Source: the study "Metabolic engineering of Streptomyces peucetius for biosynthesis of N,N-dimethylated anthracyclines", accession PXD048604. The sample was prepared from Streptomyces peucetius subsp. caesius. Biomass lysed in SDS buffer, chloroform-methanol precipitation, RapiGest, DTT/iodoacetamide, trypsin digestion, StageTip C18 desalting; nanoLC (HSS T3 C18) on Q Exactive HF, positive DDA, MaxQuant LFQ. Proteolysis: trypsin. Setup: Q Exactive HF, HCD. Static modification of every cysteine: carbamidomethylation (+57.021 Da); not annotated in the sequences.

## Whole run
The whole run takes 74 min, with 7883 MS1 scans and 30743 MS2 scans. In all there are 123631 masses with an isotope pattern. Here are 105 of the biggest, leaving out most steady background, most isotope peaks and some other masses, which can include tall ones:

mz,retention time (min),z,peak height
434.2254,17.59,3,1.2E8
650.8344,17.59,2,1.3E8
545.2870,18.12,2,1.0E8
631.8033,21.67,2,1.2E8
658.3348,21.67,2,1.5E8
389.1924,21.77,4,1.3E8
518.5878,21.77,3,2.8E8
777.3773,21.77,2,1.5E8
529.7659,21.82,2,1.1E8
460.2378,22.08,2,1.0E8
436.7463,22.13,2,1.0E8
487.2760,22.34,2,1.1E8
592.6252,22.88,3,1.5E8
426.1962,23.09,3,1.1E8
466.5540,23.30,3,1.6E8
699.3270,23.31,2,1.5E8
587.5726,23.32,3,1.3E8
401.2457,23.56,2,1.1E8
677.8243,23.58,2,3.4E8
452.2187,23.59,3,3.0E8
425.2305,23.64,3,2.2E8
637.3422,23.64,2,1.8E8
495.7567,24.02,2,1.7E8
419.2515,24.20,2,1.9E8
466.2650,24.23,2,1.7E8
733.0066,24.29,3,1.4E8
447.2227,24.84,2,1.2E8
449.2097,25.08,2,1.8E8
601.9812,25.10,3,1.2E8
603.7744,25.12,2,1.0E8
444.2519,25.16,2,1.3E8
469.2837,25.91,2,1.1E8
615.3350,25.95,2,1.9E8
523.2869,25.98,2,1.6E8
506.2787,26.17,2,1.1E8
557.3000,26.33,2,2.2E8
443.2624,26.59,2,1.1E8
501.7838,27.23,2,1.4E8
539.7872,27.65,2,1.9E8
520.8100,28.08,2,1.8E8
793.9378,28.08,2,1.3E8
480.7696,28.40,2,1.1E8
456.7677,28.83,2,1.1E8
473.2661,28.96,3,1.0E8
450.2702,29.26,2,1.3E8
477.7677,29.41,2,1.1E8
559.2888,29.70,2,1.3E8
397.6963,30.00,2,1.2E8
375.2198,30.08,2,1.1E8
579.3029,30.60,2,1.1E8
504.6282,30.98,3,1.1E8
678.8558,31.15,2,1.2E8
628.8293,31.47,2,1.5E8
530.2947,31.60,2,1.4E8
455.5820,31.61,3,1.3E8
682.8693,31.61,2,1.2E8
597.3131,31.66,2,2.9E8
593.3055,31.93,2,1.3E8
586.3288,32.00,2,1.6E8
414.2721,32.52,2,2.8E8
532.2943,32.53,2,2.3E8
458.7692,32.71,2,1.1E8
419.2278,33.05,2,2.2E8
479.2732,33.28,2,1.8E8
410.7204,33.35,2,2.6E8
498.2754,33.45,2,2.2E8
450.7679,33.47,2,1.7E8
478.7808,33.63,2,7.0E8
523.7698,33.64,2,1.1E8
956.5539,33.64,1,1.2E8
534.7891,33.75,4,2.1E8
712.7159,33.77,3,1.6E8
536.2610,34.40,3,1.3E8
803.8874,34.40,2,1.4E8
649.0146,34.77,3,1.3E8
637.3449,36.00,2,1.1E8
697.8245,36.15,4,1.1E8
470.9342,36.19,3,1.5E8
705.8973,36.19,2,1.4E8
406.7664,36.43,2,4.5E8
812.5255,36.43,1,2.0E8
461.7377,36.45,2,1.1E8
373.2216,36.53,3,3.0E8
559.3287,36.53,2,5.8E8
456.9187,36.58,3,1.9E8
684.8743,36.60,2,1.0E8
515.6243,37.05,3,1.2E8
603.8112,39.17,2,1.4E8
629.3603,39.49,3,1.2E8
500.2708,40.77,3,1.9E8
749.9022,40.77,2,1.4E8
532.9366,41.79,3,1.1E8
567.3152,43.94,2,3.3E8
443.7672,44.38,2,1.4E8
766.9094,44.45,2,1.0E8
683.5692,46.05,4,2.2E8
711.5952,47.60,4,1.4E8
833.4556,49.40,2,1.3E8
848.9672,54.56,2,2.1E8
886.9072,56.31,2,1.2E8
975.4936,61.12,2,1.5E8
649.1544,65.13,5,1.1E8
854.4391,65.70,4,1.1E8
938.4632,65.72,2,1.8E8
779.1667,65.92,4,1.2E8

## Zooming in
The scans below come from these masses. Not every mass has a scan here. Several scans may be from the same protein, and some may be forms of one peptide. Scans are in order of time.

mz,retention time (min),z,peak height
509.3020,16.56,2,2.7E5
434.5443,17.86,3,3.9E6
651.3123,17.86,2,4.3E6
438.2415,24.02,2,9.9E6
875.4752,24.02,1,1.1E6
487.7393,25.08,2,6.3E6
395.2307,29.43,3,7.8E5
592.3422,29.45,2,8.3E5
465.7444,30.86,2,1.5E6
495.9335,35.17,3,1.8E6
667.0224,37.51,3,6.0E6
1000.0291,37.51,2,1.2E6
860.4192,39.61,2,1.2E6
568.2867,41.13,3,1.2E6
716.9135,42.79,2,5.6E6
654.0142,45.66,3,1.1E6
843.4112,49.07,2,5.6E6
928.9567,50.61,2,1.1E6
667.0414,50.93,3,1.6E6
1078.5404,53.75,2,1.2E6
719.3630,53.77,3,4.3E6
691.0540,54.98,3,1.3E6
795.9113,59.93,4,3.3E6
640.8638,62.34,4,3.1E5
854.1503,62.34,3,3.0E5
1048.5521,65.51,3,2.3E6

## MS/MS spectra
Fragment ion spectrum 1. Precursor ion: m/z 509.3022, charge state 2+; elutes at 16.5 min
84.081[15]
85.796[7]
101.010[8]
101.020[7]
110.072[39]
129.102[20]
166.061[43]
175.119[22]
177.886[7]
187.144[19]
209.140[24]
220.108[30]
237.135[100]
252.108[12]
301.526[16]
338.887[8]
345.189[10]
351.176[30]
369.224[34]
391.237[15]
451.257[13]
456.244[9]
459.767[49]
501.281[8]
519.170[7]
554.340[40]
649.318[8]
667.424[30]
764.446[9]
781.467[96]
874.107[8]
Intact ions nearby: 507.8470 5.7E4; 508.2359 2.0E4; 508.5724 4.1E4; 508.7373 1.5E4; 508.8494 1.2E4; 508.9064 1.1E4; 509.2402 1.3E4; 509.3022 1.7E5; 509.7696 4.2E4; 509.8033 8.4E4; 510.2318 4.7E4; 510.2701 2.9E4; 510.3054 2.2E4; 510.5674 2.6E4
What each peak is:
175.119 → y1 +R
369.224 → y3 +PP
554.340 → y5 +GK
667.424 → y6 +L
781.467 → y7 +N
391.237 → y7^2
459.767 → y8^2 +H
237.135 → b2 +VH
351.176 → b3 +N
764.446 → y7-NH3
451.257 → y8-NH3^2
209.140 → a2
252.108 → int. HN
84.081 → immonium K-NH3
110.072 → immonium H
Best candidate: VHNLGKPPR - very strong, 99%
Source protein: Folate-binding protein (OGH68_16840, A0ABY6I7N1)

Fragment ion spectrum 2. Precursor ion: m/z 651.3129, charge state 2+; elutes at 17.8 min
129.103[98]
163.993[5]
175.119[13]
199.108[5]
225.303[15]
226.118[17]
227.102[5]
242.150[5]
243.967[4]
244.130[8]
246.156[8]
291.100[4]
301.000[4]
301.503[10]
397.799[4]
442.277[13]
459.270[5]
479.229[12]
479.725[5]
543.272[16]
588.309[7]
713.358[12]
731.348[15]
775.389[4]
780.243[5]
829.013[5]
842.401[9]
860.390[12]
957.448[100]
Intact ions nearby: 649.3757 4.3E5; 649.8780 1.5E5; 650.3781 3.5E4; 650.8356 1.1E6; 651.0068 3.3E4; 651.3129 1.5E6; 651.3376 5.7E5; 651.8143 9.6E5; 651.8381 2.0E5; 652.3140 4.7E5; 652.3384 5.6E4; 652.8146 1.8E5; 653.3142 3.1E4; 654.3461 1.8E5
What each peak is:
175.119 → y1 +R
246.156 → y2 +A
442.277 → y4 +PV
731.348 → y6 +CE
860.390 → y7 +E
957.448 → y8 +P
479.229 → y8^2
543.272 → y9^2 +K
199.108 → int. PE-CO
227.102 → int. PE
244.130 → int. DK
Best candidate: TDKPECEPVAR - very strong, 99%
Looks chimeric with: IQREADEVNAR (2+), giving b2 242.150, y4 459.270, y5 588.309, b6 713.358, b7 842.401

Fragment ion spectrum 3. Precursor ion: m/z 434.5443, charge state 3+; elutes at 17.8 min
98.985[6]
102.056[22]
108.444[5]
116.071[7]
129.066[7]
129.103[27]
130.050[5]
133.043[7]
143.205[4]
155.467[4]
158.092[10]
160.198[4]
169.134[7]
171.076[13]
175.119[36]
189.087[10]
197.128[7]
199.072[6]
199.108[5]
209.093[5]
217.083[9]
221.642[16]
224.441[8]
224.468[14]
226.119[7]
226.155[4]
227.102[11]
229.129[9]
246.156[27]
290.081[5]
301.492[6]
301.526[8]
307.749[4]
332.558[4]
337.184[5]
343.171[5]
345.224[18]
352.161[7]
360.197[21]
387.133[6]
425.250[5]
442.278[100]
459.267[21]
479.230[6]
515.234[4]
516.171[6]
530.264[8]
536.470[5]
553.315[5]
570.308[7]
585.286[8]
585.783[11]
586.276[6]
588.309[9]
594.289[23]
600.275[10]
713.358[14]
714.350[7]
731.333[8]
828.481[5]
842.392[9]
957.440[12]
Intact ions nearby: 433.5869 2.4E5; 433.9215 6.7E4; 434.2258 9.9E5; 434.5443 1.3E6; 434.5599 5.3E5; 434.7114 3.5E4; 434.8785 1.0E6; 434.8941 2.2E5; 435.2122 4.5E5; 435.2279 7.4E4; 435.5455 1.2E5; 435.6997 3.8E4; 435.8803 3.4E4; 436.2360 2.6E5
Same neutral mass as scan 2, in a different charge state and at about the same time. The peaks in common include scan 2's y1, y2, y4, y8 and y8^2.
What each peak is:
175.119 → y1 +R
246.156 → y2 +A
345.224 → y3 +V
442.278 → y4 +P
221.642 → y4^2
957.440 → y8
479.230 → y8^2
217.083 → b2 +TD
158.092 → y1-NH3
229.129 → y2-NH3
425.250 → y4-NH3
553.315 → y5-H2O
842.392 → y7-H2O
199.072 → b2-H2O
189.087 → a2
169.134 → int. PV-CO
197.128 → int. PV
199.108 → int. PE-CO
209.093 → int. PE-H2O
226.155 → int. KP
227.102 → int. PE
290.081 → int. EC
387.133 → int. PEC
102.056 → immonium E
133.043 → immonium C(cam)
Best candidate: TDKPECEPVAR - very strong, 99%
Looks chimeric with: IQREADEVNAR (3+), giving y3 360.197, y4 459.267, y5 588.309, b6 713.358

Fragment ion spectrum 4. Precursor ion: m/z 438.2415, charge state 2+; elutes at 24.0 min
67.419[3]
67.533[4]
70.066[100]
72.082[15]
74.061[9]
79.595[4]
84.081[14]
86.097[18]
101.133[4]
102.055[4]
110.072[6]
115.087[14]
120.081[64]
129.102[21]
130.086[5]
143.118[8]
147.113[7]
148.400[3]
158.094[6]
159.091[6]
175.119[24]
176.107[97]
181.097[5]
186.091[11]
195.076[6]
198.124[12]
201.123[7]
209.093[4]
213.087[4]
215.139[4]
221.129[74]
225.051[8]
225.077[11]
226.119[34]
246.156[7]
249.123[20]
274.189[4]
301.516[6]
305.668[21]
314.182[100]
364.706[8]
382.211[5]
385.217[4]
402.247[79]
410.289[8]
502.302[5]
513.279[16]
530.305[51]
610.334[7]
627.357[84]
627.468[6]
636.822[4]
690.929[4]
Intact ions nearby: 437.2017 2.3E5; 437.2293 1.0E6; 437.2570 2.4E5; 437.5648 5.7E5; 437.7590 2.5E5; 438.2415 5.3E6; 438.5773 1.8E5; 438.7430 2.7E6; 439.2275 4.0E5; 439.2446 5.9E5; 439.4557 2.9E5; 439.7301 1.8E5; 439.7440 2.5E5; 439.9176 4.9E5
What each peak is:
175.119 → y1 +R
246.156 → y2 +A
402.247 → y4 +GV
530.305 → y5 +Q
627.357 → y6 +P
314.182 → y6^2
364.706 → y7^2 +T
249.123 → b2 +FT
158.094 → y1-NH3
385.217 → y4-NH3
513.279 → y5-NH3
610.334 → y6-NH3
305.668 → y6-NH3^2
221.129 → a2
198.124 → int. PQ-CO
226.119 → int. PQ
382.211 → int. PQGV
70.066 → immonium P
72.082 → immonium V
74.061 → immonium T
120.081 → immonium F
Best candidate: FTPQGVAR - very strong, 99%

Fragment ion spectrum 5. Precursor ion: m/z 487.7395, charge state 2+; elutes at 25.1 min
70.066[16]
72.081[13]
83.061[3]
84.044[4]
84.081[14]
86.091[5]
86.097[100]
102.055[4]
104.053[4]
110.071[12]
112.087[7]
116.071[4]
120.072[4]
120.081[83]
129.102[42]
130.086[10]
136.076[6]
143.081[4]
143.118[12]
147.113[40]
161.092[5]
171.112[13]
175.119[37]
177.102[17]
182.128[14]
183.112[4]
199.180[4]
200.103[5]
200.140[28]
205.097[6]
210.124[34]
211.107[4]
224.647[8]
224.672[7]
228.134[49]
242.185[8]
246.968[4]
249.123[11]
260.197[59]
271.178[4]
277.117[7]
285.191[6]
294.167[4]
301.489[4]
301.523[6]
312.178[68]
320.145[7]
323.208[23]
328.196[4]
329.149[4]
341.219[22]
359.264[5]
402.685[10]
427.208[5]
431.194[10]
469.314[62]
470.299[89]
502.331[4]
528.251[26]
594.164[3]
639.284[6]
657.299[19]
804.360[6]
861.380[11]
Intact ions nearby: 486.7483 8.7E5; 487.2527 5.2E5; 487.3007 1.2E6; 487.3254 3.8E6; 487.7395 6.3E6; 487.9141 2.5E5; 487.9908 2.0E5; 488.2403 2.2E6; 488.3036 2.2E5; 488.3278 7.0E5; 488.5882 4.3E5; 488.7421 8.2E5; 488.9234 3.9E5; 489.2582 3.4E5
What each peak is:
175.119 → y1 +R
312.178 → y2 +H
427.208 → y3 +D
528.251 → y4 +T
657.299 → y5 +E
329.149 → y5^2
804.360 → y6 +F
402.685 → y6^2
861.380 → y7 +G
431.194 → y7^2
171.112 → b2 +LG
294.167 → y2-H2O
639.284 → y5-H2O
320.145 → y5-H2O^2
143.118 → a2
84.044 → immonium E-H2O
86.097 → immonium L/I
102.055 → immonium E
110.071 → immonium H
112.087 → immonium R-NH3
120.081 → immonium F
Best candidate: LGFETDHR - very strong, 99%
Source protein: Folate-binding protein (OGH68_16840, A0ABY6I7N1)

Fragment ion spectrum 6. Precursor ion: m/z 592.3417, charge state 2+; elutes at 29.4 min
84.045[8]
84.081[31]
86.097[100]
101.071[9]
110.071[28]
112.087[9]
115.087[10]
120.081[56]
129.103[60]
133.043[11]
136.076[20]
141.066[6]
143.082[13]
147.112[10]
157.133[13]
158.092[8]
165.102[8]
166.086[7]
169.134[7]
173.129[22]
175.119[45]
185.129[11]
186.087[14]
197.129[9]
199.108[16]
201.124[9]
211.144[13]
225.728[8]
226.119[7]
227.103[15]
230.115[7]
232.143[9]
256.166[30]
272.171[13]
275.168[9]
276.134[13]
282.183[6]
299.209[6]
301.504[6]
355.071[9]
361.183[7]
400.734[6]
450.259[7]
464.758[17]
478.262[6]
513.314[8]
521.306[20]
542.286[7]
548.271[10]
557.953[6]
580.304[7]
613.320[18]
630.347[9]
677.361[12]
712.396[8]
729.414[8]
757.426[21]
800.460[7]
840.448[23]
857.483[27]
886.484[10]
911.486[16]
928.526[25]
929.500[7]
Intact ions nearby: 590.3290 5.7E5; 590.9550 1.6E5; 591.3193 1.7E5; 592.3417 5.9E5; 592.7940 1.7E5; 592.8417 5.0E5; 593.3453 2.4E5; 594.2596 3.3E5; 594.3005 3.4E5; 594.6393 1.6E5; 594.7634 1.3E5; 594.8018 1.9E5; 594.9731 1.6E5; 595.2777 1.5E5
What each peak is:
175.119 → y1 +R
272.171 → y2 +P
630.347 → y5 +AMR
729.414 → y6 +V
800.460 → y7 +A
400.734 → y7^2
857.483 → y8 +G
928.526 → y9 +A
464.758 → y9^2
521.306 → y10^2 +I
143.082 → b2 +AA
256.166 → b3 +I
158.092 → y1-NH3
542.286 → y4-NH3
613.320 → y5-NH3
712.396 → y6-NH3
840.448 → y8-NH3
911.486 → y9-NH3
115.087 → a2
157.133 → int. AI-CO
185.129 → int. AI
86.097 → immonium L/I
112.087 → immonium R-NH3
Best candidate: AAIAGAVAMRPR - very strong, 99%
Source protein: ABC transporter ATP-binding protein (OGH68_02460, A0ABY6IH71)

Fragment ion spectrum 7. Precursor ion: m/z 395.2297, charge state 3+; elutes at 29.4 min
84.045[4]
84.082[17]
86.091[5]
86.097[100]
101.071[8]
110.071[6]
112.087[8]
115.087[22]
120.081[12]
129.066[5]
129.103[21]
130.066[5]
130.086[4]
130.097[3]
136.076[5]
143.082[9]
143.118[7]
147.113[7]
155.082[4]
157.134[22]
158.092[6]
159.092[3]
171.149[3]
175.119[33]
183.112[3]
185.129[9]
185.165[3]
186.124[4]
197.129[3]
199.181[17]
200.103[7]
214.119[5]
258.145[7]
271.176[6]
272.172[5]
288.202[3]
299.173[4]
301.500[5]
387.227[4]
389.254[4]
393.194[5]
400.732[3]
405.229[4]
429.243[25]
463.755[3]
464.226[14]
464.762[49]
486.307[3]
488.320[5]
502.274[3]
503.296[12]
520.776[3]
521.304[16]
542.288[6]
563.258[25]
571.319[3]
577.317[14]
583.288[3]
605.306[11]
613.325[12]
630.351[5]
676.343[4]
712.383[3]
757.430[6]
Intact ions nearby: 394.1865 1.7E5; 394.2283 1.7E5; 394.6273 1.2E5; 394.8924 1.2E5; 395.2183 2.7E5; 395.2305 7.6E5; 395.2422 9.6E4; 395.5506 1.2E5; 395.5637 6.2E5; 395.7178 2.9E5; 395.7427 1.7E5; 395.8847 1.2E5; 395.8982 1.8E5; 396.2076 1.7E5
The same neutral mass as scan 6, in a different charge state and at about the same time. Recurring here: scan 6's b2, y1, y2, y5, y7^2, y9^2 and y10^2.
What each peak is:
175.119 → y1 +R
272.172 → y2 +P
630.351 → y5 +AMR
400.732 → y7^2 +AV
429.243 → y8^2 +G
464.762 → y9^2 +A
521.304 → y10^2 +I
143.082 → b2 +AA
158.092 → y1-NH3
542.288 → y4-NH3
613.325 → y5-NH3
115.087 → a2
101.071 → int. AG-CO
129.066 → int. AG
157.134 → int. AI-CO
185.129 → int. AI
200.103 → int. AGA
299.173 → int. AGAV
86.097 → immonium L/I
112.087 → immonium R-NH3
Best candidate: AAIAGAVAMRPR - very strong, 99%
Source protein: ABC transporter ATP-binding protein (OGH68_02460, A0ABY6IH71)

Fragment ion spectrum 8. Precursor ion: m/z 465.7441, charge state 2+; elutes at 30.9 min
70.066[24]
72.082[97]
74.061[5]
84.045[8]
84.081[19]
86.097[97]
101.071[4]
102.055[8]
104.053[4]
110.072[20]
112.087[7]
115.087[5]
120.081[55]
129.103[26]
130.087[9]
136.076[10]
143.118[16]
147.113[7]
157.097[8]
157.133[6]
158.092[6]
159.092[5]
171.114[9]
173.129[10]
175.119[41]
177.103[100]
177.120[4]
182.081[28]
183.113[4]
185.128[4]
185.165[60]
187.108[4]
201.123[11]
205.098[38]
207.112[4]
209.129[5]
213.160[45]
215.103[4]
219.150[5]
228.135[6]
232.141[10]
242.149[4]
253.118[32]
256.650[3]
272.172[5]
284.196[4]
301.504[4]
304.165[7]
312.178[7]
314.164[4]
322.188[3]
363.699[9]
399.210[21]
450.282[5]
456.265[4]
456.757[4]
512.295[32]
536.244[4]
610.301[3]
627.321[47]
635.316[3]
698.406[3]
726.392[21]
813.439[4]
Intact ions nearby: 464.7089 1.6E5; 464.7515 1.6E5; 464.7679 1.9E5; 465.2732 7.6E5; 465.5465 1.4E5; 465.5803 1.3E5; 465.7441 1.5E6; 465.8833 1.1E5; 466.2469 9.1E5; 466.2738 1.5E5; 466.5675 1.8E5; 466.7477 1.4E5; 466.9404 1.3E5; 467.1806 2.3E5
What each peak is:
175.119 → y1 +R
312.178 → y2 +H
399.210 → y3 +S
512.295 → y4 +L
256.650 → y4^2
627.321 → y5 +D
314.164 → y5^2
726.392 → y6 +V
363.699 → y6^2
205.098 → b2 +GF
304.165 → b3 +V
158.092 → y1-NH3
610.301 → y5-NH3
177.103 → a2
173.129 → int. LS-CO
183.113 → int. LS-H2O
187.108 → int. VD-CO
201.123 → int. LS
215.103 → int. VD
72.082 → immonium V
86.097 → immonium L/I
110.072 → immonium H
112.087 → immonium R-NH3
120.081 → immonium F
Best candidate: GFVDLSHR - very strong, 99%
Source protein: Folate-binding protein (OGH68_16840, A0ABY6I7N1)

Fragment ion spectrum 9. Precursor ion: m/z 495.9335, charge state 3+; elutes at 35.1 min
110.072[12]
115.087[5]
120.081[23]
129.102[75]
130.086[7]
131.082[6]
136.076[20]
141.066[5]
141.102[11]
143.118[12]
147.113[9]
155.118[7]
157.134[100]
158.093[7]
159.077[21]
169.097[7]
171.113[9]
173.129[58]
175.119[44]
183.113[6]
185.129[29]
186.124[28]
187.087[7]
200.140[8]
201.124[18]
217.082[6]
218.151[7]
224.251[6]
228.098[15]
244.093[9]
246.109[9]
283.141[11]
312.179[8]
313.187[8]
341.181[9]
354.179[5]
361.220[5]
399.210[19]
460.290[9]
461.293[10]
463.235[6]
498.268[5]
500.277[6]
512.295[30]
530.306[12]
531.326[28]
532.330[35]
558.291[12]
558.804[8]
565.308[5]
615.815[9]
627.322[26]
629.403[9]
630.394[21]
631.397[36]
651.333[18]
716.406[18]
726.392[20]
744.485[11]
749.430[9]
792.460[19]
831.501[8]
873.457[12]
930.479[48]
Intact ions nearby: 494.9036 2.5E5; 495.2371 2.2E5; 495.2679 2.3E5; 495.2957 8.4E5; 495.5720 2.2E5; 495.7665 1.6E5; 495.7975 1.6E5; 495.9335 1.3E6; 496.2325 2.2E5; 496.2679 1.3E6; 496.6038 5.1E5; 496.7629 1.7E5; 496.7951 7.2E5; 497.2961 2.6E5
Relative to scan 8, this peptide measures about 555.31 Da heavier. The peaks in common include that scan's y1, y2, y3, y4, y5 and y6.
What each peak is:
175.119 → y1 +R
312.179 → y2 +H
399.210 → y3 +S
512.295 → y4 +L
627.322 → y5 +D
726.392 → y6 +V
873.457 → y7 +F
930.479 → y8 +G
615.815 → y11^2 +DGK
651.333 → y12^2 +A
185.129 → b2 +AL
158.093 → y1-NH3
157.134 → a2
244.093 → int. ADG
110.072 → immonium H
120.081 → immonium F
Best candidate: ALADGKGFVDLSHR - very strong, 99%
Source protein: Folate-binding protein (OGH68_16840, A0ABY6I7N1)
Looks chimeric with: TGSLVAVSVR (2+), giving b2 159.077, b3 246.109, y3 361.220, y4 460.290, y5 531.326, y6 630.394

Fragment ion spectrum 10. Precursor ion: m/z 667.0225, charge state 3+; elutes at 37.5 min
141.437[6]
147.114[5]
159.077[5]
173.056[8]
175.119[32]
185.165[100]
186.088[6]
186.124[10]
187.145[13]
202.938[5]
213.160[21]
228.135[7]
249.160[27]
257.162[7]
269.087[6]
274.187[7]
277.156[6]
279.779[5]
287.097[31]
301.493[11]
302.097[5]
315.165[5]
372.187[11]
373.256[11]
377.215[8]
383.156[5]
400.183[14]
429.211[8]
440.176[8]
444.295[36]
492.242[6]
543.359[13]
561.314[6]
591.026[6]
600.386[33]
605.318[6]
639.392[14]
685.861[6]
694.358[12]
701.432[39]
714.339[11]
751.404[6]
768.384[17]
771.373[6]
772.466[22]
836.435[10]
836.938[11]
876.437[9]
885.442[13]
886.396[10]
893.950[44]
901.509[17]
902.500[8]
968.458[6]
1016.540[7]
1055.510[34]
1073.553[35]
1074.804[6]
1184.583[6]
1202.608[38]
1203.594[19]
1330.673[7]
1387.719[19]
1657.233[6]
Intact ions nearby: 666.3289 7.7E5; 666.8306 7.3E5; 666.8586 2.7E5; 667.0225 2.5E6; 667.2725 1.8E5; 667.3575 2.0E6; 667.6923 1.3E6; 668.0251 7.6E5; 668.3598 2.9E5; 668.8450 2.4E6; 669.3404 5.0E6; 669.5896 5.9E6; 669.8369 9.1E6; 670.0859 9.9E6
What each peak is:
175.119 → y1 +R
274.187 → y2 +V
373.256 → y3 +V
444.295 → y4 +A
543.359 → y5 +V
600.386 → y6 +G
701.432 → y7 +T
772.466 → y8 +A
901.509 → y9 +E
1016.540 → y10 +D
1073.553 → y11 +G
1202.608 → y12 +E
1330.673 → y13 +K
1387.719 → y14 +G
694.358 → y14^2
836.435 → y17^2 +GNL
893.950 → y18^2 +D
213.160 → b2 +VL
257.162 → y2-NH3
1184.583 → y12-H2O
685.861 → y14-NH3^2
885.442 → y18-NH3^2
185.165 → a2
159.077 → int. TG
173.056 → int. DG
186.124 → int. GK
228.135 → int. NL
287.097 → int. DGN
302.097 → int. EGD
315.165 → int. GKE
372.187 → int. GKEG
400.183 → int. LDGN
836.938 → y17^2 isotope
Best candidate: VLDGNLGKEGDEATGVAVVR - very strong, 99%

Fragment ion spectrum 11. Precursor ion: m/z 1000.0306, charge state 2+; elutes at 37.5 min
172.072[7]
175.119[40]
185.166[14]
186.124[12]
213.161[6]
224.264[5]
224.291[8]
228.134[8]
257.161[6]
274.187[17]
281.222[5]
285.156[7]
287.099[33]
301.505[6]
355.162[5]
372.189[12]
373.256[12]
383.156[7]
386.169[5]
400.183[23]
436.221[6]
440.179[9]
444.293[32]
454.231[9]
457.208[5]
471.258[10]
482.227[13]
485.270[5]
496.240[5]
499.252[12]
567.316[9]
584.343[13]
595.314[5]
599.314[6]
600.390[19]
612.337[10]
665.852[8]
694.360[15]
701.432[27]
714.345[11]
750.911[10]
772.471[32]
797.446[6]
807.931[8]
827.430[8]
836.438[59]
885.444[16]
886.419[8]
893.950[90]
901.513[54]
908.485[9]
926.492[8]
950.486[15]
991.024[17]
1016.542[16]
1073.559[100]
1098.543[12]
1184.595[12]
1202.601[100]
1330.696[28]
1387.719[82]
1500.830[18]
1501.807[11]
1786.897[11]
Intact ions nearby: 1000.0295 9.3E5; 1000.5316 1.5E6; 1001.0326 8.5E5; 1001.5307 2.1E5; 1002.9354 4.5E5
The same neutral mass as scan 10, in a different charge state and at about the same time. The peaks in common include scan 10's y10, y11, y12, y13, y14, y14^2, y17^2 and y18^2.
What each peak is:
175.119 → y1 +R
274.187 → y2 +V
373.256 → y3 +V
444.293 → y4 +A
600.390 → y6 +GV
701.432 → y7 +T
772.471 → y8 +A
901.513 → y9 +E
1016.542 → y10 +D
1073.559 → y11 +G
1202.601 → y12 +E
1330.696 → y13 +K
665.852 → y13^2
1387.719 → y14 +G
694.360 → y14^2
750.911 → y15^2 +L
807.931 → y16^2 +N
836.438 → y17^2 +G
1786.897 → y18 +D
893.950 → y18^2
950.486 → y19^2 +L
213.161 → b2 +VL
499.252 → b5 +DGN
612.337 → b6 +L
797.446 → b8 +GK
926.492 → b9 +E
1098.543 → b11 +GD
257.161 → y2-NH3
1184.595 → y12-H2O
827.430 → y17-H2O^2
885.444 → y18-NH3^2
482.227 → b5-NH3
595.314 → b6-NH3
908.485 → b9-H2O
185.166 → a2
471.258 → a5
584.343 → a6
991.024 → precursor-H2O^2
172.072 → int. GN
186.124 → int. GK
228.134 → int. NL
285.156 → int. GNL
287.099 → int. DGN
372.189 → int. GKEG
400.183 → int. LDGN
Best candidate: VLDGNLGKEGDEATGVAVVR - very strong, 99%

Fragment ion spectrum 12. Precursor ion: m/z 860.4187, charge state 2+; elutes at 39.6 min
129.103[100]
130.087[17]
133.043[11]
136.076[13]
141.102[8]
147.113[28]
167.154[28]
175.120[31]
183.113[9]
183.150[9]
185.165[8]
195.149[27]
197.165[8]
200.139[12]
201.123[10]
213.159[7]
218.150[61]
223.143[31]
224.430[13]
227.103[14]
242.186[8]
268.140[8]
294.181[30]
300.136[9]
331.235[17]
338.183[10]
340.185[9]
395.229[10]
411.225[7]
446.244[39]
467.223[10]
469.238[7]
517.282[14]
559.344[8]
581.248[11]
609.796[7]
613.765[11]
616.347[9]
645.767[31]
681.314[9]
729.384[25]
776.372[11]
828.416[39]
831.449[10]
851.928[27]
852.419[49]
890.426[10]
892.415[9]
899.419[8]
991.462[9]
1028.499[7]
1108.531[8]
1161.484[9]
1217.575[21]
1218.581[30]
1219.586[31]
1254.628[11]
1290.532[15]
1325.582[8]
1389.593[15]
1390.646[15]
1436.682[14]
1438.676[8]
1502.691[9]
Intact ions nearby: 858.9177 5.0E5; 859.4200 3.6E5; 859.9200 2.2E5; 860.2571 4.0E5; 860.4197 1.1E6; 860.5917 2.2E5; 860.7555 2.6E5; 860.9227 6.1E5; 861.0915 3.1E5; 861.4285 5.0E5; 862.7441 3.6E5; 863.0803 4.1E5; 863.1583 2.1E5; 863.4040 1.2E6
What each peak is:
147.113 → y1 +K
218.150 → y2 +A
331.235 → y3 +I
559.344 → y5 +EV
729.384 → y13^2
1161.484 → b10
581.248 → b10^2
1290.532 → b11 +E
645.767 → b11^2
1389.593 → b12 +V
1502.691 → b13 +I
129.103 → y1-H2O
130.087 → y1-NH3
200.139 → y2-H2O
201.123 → y2-NH3
1438.676 → b13-CH4SO
828.416 → precursor-CH4SO^2
Best candidate: M[Oxidation]N[Deamidated]GIDRNDLDEVIAK - moderate, 80%; alternatively anything else - very weak, 20%

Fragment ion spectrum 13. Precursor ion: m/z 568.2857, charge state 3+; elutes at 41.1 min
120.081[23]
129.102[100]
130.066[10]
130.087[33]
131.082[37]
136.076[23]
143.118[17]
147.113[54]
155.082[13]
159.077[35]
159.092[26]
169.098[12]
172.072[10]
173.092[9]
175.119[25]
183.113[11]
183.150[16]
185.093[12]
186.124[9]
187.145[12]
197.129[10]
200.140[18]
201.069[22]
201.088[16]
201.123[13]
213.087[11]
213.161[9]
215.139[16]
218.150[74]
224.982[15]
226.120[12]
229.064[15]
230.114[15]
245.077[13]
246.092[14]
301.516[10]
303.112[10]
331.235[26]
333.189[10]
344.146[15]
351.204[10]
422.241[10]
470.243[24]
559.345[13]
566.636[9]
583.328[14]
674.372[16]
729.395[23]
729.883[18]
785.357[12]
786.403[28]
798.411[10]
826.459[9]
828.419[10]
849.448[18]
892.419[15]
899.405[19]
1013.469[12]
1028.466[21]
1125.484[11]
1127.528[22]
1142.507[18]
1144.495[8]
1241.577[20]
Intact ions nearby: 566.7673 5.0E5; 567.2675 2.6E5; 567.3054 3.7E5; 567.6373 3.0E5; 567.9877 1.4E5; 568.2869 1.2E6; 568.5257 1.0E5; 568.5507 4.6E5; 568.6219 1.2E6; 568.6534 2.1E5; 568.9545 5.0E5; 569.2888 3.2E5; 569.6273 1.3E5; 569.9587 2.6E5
What each peak is:
147.113 → y1 +K
218.150 → y2 +A
331.235 → y3 +I
559.345 → y5 +EV
674.372 → y6 +D
786.403 → y14^2
246.092 → b2 +MN
303.112 → b3 +G
1144.495 → b10
129.102 → y1-H2O
130.087 → y1-NH3
200.140 → y2-H2O
201.123 → y2-NH3
229.064 → b2-NH3
344.146 → int. DLD
Best candidate: MNGIDRNDLDEVIAK - very strong, 99%

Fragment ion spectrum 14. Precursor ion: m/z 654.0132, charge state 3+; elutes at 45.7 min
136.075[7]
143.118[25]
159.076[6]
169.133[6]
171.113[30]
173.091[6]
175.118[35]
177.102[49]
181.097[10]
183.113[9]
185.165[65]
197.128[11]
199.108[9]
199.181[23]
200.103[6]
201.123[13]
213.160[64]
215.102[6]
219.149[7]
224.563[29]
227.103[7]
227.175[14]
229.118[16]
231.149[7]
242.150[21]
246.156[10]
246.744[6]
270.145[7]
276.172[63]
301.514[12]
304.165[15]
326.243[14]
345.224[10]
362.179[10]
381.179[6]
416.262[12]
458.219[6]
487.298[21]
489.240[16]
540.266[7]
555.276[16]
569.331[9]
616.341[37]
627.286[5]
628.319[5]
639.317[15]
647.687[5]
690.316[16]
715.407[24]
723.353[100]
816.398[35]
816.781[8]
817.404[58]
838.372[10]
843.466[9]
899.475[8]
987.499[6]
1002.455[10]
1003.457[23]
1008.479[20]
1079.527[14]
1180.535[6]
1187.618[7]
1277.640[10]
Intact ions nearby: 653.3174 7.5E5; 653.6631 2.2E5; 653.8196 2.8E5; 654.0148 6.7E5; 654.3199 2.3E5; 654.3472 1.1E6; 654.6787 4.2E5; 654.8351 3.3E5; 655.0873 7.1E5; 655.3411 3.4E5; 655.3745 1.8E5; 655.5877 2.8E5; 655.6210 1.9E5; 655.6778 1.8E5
What each peak is:
175.118 → y1 +R
304.165 → y2 +E
489.240 → y4 +GQ
723.353 → y6 +PH
362.179 → y6^2
838.372 → y7 +D
1008.479 → y9 +GL
1079.527 → y10 +A
540.266 → y10^2
1277.640 → y12 +PT
639.317 → y12^2
213.160 → b2 +VL
326.243 → b3 +I
185.165 → a2
270.145 → int. PTA
555.276 → int. PTAGLD
Best candidate: VLILDEPTAGLDPHGQER - very strong, 99%
Source protein: ABC transporter ATP-binding protein (OGH68_02460, A0ABY6IH71)
Looks chimeric with: AVAVGCDVSDAAQVEAAVAR (3+), giving b2 171.113, b3 242.150, y2 246.156, y3 345.224, y4 416.262, y5 487.298, y6 616.341, y7 715.407, y8 843.466

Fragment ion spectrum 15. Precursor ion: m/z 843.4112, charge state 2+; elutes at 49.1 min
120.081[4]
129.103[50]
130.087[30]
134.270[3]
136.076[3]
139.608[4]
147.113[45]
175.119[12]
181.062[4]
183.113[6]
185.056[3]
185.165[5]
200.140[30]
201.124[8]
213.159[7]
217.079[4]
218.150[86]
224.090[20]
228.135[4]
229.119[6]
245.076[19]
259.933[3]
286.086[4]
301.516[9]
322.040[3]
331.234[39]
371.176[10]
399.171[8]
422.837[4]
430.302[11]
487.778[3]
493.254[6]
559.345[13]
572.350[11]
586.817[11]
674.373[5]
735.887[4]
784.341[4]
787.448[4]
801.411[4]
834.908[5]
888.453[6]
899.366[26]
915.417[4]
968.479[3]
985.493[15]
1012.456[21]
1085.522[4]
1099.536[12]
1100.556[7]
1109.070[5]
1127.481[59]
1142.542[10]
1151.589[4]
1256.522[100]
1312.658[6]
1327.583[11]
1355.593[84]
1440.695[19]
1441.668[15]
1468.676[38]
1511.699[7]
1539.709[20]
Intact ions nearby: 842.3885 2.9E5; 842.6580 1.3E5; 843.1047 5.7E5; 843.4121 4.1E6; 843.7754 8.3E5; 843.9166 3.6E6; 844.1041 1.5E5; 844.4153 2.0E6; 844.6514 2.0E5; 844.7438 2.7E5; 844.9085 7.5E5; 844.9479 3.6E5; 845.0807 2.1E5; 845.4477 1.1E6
Against scan 13, the neutral mass is about 17.03 Da lighter. Shared peaks include scan 13's y1, y2, y3, y5 and y6. Moved by the same mass: that scan's b3 to 286.086, b10 to 1127.481.
What each peak is:
147.113 → y1 +K
218.150 → y2 +A
331.234 → y3 +I
430.302 → y4 +V
559.345 → y5 +E
674.373 → y6 +D
586.817 → y10^2
286.086 → b3 +MN[Ammonia-loss]G
399.171 → b4 +I
784.341 → b7 +DRN
899.366 → b8 +D
1012.456 → b9 +L
1127.481 → b10 +D
1256.522 → b11 +E
1355.593 → b12 +V
1468.676 → b13 +I
1539.709 → b14 +A
129.103 → y1-H2O
130.087 → y1-NH3
200.140 → y2-H2O
201.124 → y2-NH3
371.176 → a4
185.165 → int. VI-CO
213.159 → int. VI
229.119 → int. ID
245.076 → int. DE
Best candidate: MN[Ammonia-loss]GIDRNDLDEVIAK - moderate, 70%; alternatively anything else - very weak, 30%

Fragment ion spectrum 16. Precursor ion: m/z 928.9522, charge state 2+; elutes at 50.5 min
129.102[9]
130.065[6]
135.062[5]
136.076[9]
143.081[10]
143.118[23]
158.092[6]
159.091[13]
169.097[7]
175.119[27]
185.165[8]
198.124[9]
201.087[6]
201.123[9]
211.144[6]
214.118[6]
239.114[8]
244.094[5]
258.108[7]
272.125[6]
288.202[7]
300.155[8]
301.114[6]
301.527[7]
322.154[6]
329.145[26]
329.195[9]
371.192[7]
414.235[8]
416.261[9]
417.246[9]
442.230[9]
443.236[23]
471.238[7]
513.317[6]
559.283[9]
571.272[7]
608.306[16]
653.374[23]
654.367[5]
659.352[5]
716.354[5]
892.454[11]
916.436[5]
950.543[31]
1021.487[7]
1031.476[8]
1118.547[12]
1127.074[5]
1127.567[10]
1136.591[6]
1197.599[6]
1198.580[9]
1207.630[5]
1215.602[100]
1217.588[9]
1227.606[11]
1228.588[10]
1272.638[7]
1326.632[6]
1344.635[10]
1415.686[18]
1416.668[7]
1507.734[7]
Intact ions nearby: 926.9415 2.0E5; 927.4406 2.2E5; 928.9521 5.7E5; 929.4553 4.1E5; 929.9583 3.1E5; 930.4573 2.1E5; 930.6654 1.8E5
What each peak is:
175.119 → y1 +R
288.202 → y2 +L
417.246 → y3 +E
892.454 → y8
1021.487 → y9 +E
1118.547 → y10 +P
1215.602 → y11 +P
608.306 → y11^2
1344.635 → y12 +E
1415.686 → y13 +A
143.081 → b2 +AA
214.118 → b3 +A
329.145 → b4 +D
442.230 → b5 +I
158.092 → y1-NH3
1197.599 → y11-H2O
1198.580 → y11-NH3
1326.632 → y12-H2O
414.235 → a5
201.087 → int. AE
258.108 → int. AAD
272.125 → int. GVD
300.155 → int. ADI
371.192 → int. AADI
Best candidate: AAADIAEPPEGFGVDELR - strong, 90%

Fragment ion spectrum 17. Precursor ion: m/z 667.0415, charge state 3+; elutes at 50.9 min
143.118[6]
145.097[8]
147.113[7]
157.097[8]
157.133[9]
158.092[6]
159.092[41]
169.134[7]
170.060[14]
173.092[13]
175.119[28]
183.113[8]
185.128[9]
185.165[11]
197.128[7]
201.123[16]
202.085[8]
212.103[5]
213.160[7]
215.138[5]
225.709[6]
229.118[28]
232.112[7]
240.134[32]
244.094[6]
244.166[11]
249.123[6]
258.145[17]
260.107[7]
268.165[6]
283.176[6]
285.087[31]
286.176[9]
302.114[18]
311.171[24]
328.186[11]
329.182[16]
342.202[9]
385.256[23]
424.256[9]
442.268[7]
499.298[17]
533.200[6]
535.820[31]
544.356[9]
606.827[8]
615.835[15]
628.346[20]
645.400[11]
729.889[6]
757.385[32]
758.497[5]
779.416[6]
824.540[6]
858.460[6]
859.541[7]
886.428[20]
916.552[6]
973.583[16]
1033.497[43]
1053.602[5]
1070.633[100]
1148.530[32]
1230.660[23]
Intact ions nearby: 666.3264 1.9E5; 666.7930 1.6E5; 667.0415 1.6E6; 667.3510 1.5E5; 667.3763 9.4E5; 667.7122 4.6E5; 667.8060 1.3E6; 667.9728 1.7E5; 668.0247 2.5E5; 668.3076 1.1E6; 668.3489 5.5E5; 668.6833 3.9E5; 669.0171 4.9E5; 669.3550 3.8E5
What each peak is:
175.119 → y1 +R
544.356 → y5
645.400 → y6 +T
758.497 → y7 +L
859.541 → y8 +T
916.552 → y9 +G
973.583 → y10 +G
1070.633 → y11 +P
535.820 → y11^2
1230.660 → y12 +C
615.835 → y12^2
729.889 → y14^2 +EV
779.416 → y15^2 +V
157.097 → b2 +GV
258.145 → b3 +T
329.182 → b4 +A
442.268 → b5 +L
158.092 → y1-NH3
1053.602 → y11-NH3
606.827 → y12-H2O^2
240.134 → b3-H2O
311.171 → b4-H2O
424.256 → b5-H2O
145.097 → int. TA-CO
157.133 → int. AL-CO
173.092 → int. TA
183.113 → int. VT-H2O
185.128 → int. AL
185.165 → int. LV-CO
197.128 → int. TL-H2O
201.123 → int. VT
212.103 → int. PGG
213.160 → int. LV
215.138 → int. TL
229.118 → int. VE
232.112 → int. VC-CO
260.107 → int. VC
268.165 → int. TAL-H2O
286.176 → int. TAL
328.186 → int. VEV
342.202 → int. LVE
Best candidate: GVTALVEVCPGGTLTGLAKR - very strong, 99%

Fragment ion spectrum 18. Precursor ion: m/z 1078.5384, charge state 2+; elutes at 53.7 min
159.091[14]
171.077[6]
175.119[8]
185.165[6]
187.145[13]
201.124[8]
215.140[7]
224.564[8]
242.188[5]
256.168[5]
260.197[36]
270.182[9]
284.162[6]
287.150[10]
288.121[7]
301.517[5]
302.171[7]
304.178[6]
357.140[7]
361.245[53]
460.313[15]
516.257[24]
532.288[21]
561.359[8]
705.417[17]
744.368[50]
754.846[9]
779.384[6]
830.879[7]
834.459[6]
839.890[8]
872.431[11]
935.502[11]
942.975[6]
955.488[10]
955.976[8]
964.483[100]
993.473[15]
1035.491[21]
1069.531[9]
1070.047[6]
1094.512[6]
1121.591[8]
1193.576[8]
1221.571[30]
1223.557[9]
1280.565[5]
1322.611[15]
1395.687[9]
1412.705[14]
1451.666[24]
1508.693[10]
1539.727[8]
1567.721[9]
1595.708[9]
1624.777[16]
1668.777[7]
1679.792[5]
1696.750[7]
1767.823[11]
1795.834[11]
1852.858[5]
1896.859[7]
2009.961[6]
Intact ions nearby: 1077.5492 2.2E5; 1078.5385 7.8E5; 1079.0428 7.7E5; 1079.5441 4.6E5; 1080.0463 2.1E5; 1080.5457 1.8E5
What each peak is:
260.197 → y2 +LK
361.245 → y3 +T
460.313 → y4 +V
561.359 → y5 +T
705.417 → y7 +GS
834.459 → y8 +E
935.502 → y9 +T
1121.591 → y10 +W
1412.705 → y12 +QY
1624.777 → y14 +PD
964.483 → y16^2 +FR
532.288 → b4
744.368 → b6 +PD
872.431 → b7 +Q
1035.491 → b8 +Y
1221.571 → b9 +W
1322.611 → b10 +T
1451.666 → b11 +E
1508.693 → b12 +G
754.846 → b12^2
1595.708 → b13 +S
1696.750 → b14 +T
1795.834 → b15 +V
1896.859 → b16 +T
2009.961 → b17 +L
242.188 → y2-H2O
1395.687 → y12-NH3
955.488 → y16-H2O^2
955.976 → y16-NH3^2
839.890 → b14-H2O^2
201.124 → a2
1193.576 → a9
1567.721 → a13
1668.777 → a14
1069.531 → precursor-H2O^2
187.145 → int. TL-CO
215.140 → int. TL
284.162 → int. TVT-H2O
288.121 → int. TEG
302.171 → int. TVT
304.178 → int. FR
516.257 → int. DFRP
159.091 → immonium W
Best candidate: LDFRPDQYWTEGSTVTLK - very strong, 99%

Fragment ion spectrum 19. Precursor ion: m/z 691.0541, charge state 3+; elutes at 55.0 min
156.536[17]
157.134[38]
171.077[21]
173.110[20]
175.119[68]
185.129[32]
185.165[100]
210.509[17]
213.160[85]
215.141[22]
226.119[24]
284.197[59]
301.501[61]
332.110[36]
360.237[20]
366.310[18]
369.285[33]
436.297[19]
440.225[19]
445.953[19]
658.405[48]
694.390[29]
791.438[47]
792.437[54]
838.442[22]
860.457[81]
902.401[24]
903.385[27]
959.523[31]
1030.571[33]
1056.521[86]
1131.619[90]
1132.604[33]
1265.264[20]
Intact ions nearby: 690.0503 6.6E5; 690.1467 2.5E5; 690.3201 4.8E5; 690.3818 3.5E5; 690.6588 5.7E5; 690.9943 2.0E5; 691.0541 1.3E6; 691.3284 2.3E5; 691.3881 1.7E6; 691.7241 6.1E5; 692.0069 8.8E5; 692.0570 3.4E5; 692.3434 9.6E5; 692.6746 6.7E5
What each peak is:
175.119 → y1 +R
360.237 → y3 +GK
658.405 → y7
860.457 → y9 +SD
959.523 → y10 +V
1030.571 → y11 +A
1131.619 → y12 +T
213.160 → b2 +LV
284.197 → b3 +A
185.165 → a2
157.134 → int. AL-CO
185.129 → int. AL
215.141 → int. LT
332.110 → int. TDD
Best candidate: LVALLTDDVTAVSDGAGLGKR - strong, 90%

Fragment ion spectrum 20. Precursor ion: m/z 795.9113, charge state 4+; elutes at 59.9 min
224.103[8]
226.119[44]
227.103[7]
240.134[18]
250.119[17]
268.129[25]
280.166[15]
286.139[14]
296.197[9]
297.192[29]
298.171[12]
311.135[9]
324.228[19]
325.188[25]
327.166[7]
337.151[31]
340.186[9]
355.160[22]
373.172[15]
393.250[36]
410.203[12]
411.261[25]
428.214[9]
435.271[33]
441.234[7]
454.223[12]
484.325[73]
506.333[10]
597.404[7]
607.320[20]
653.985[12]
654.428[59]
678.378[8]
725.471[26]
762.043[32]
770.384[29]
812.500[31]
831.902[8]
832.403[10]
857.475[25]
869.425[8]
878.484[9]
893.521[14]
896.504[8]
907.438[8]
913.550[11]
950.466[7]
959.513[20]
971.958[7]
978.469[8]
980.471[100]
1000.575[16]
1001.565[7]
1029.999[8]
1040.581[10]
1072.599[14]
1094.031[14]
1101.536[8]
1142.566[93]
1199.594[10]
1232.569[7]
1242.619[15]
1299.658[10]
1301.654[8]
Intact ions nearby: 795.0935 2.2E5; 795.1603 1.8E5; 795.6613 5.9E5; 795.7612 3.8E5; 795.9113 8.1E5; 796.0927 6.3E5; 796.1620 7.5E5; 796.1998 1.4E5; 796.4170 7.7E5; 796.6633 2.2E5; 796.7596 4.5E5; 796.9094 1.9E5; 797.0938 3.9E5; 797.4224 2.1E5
What each peak is:
435.271 → y3 +LFR
607.320 → y5 +GD
770.384 → y6 +Y
907.438 → y7 +H
454.223 → y7^2
978.469 → y8 +A
831.902 → y15^2
980.471 → y18^2 +PAE
653.985 → y18^3
1029.999 → y19^2 +V
1094.031 → y21^2 +GA
1142.566 → y22^2 +P
762.043 → y22^3
1242.619 → y24^2 +SL
286.139 → b3 +SPT
373.172 → b4 +S
896.504 → b9
971.958 → y18-NH3^2
268.129 → b3-H2O
355.160 → b4-H2O
678.378 → b7-H2O
878.484 → b9-H2O
226.119 → int. PGA
324.228 → int. PLL
325.188 → int. PGAV
411.261 → int. SPLL
832.403 → y15^2 isotope
Best candidate: SPTSPLLSLPGAVPAEGRDEGVAAHYGDLFR as its M+1 isotope - strong, 90%
Source protein: Folate-binding protein (OGH68_16840, A0ABY6I7N1)

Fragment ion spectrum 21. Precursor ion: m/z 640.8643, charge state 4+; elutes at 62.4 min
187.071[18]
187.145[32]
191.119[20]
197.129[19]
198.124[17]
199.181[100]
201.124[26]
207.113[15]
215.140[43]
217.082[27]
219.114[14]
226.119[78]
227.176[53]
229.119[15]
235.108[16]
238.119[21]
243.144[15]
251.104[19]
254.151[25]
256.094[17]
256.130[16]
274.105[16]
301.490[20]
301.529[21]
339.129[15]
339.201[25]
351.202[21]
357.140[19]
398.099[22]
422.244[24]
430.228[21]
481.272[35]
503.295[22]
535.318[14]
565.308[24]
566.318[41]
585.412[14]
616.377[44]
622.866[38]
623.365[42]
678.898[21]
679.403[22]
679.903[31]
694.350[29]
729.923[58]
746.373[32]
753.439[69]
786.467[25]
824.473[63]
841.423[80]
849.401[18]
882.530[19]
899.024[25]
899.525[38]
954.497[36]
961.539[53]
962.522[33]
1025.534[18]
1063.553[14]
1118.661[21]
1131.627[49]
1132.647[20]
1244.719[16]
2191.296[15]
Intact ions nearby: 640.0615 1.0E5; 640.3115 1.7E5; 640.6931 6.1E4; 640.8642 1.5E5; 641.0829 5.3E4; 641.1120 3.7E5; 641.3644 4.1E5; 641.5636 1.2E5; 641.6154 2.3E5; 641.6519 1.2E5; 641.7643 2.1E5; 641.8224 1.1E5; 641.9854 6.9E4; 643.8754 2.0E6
What each peak is:
503.295 → y5
616.377 → y6 +L
753.439 → y7 +H
824.473 → y8 +A
961.539 → y9 +H
481.272 → y9^2
1131.627 → y11 +GI
566.318 → y11^2
1244.719 → y12 +L
622.866 → y12^2
679.403 → y13^2 +L
729.923 → y14^2 +T
786.467 → y15^2 +L
899.024 → y17^2 +PQ
227.176 → b2 +LL
243.144 → y5-H2O^2
746.373 → b7-H2O
199.181 → a2
187.145 → int. LT-CO
197.129 → int. LT-H2O
198.124 → int. PQ-CO
215.140 → int. LT
217.082 → int. TD
226.119 → int. PQ
256.094 → int. TDG-H2O
274.105 → int. TDG
339.201 → int. PQL
623.365 → y12^2 isotope
679.903 → y13^2 isotope
899.525 → y17^2 isotope
Best candidate: LLTDGTYPQLTLLGIHAHLASGLR - very strong, 99%

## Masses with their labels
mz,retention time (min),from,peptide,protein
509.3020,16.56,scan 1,VHNLGKPPR,Folate-binding protein (A0ABY6I7N1)
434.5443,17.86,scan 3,TDKPECEPVAR,-
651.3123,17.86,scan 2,TDKPECEPVAR,-
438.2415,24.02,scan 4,FTPQGVAR,-
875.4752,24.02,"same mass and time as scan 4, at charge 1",FTPQGVAR,-
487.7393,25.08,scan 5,LGFETDHR,Folate-binding protein (A0ABY6I7N1)
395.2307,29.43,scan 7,AAIAGAVAMRPR,ABC transporter ATP-binding protein (A0ABY6IH71)
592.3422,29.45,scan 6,AAIAGAVAMRPR,ABC transporter ATP-binding protein (A0ABY6IH71)
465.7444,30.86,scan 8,GFVDLSHR,Folate-binding protein (A0ABY6I7N1)
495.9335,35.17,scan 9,ALADGKGFVDLSHR,Folate-binding protein (A0ABY6I7N1)
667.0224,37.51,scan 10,VLDGNLGKEGDEATGVAVVR,-
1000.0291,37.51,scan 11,VLDGNLGKEGDEATGVAVVR,-
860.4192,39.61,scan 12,M[Oxidation]N[Deamidated]GIDRNDLDEVIAK (uncertain),-
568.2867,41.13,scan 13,MNGIDRNDLDEVIAK,-
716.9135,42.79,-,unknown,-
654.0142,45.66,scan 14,VLILDEPTAGLDPHGQER,ABC transporter ATP-binding protein (A0ABY6IH71)
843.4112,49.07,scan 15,MN[Ammonia-loss]GIDRNDLDEVIAK (uncertain),-
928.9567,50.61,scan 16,AAADIAEPPEGFGVDELR,-
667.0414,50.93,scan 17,GVTALVEVCPGGTLTGLAKR,-
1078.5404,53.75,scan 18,LDFRPDQYWTEGSTVTLK,-
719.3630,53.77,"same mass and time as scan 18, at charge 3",LDFRPDQYWTEGSTVTLK,-
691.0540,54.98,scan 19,LVALLTDDVTAVSDGAGLGKR,-
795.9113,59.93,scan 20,SPTSPLLSLPGAVPAEGRDEGVAAHYGDLFR as its M+1 isotope,Folate-binding protein (A0ABY6I7N1)
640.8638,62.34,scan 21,LLTDGTYPQLTLLGIHAHLASGLR,-
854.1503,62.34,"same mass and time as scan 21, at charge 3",LLTDGTYPQLTLLGIHAHLASGLR,-
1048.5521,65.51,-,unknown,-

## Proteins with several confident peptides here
- Scans 1, 5, 8, 9 and 20: 5 peptides of Folate-binding protein (OGH68_16840, A0ABY6I7N1). These scans cover residues 2-32, 36-49, 201-208 and 237-245 of its 323 residues.
- Scans 6, 7 and 14: 2 peptides of ABC transporter ATP-binding protein (OGH68_02460, A0ABY6IH71). These scans cover residues 145-174 of its 288 residues.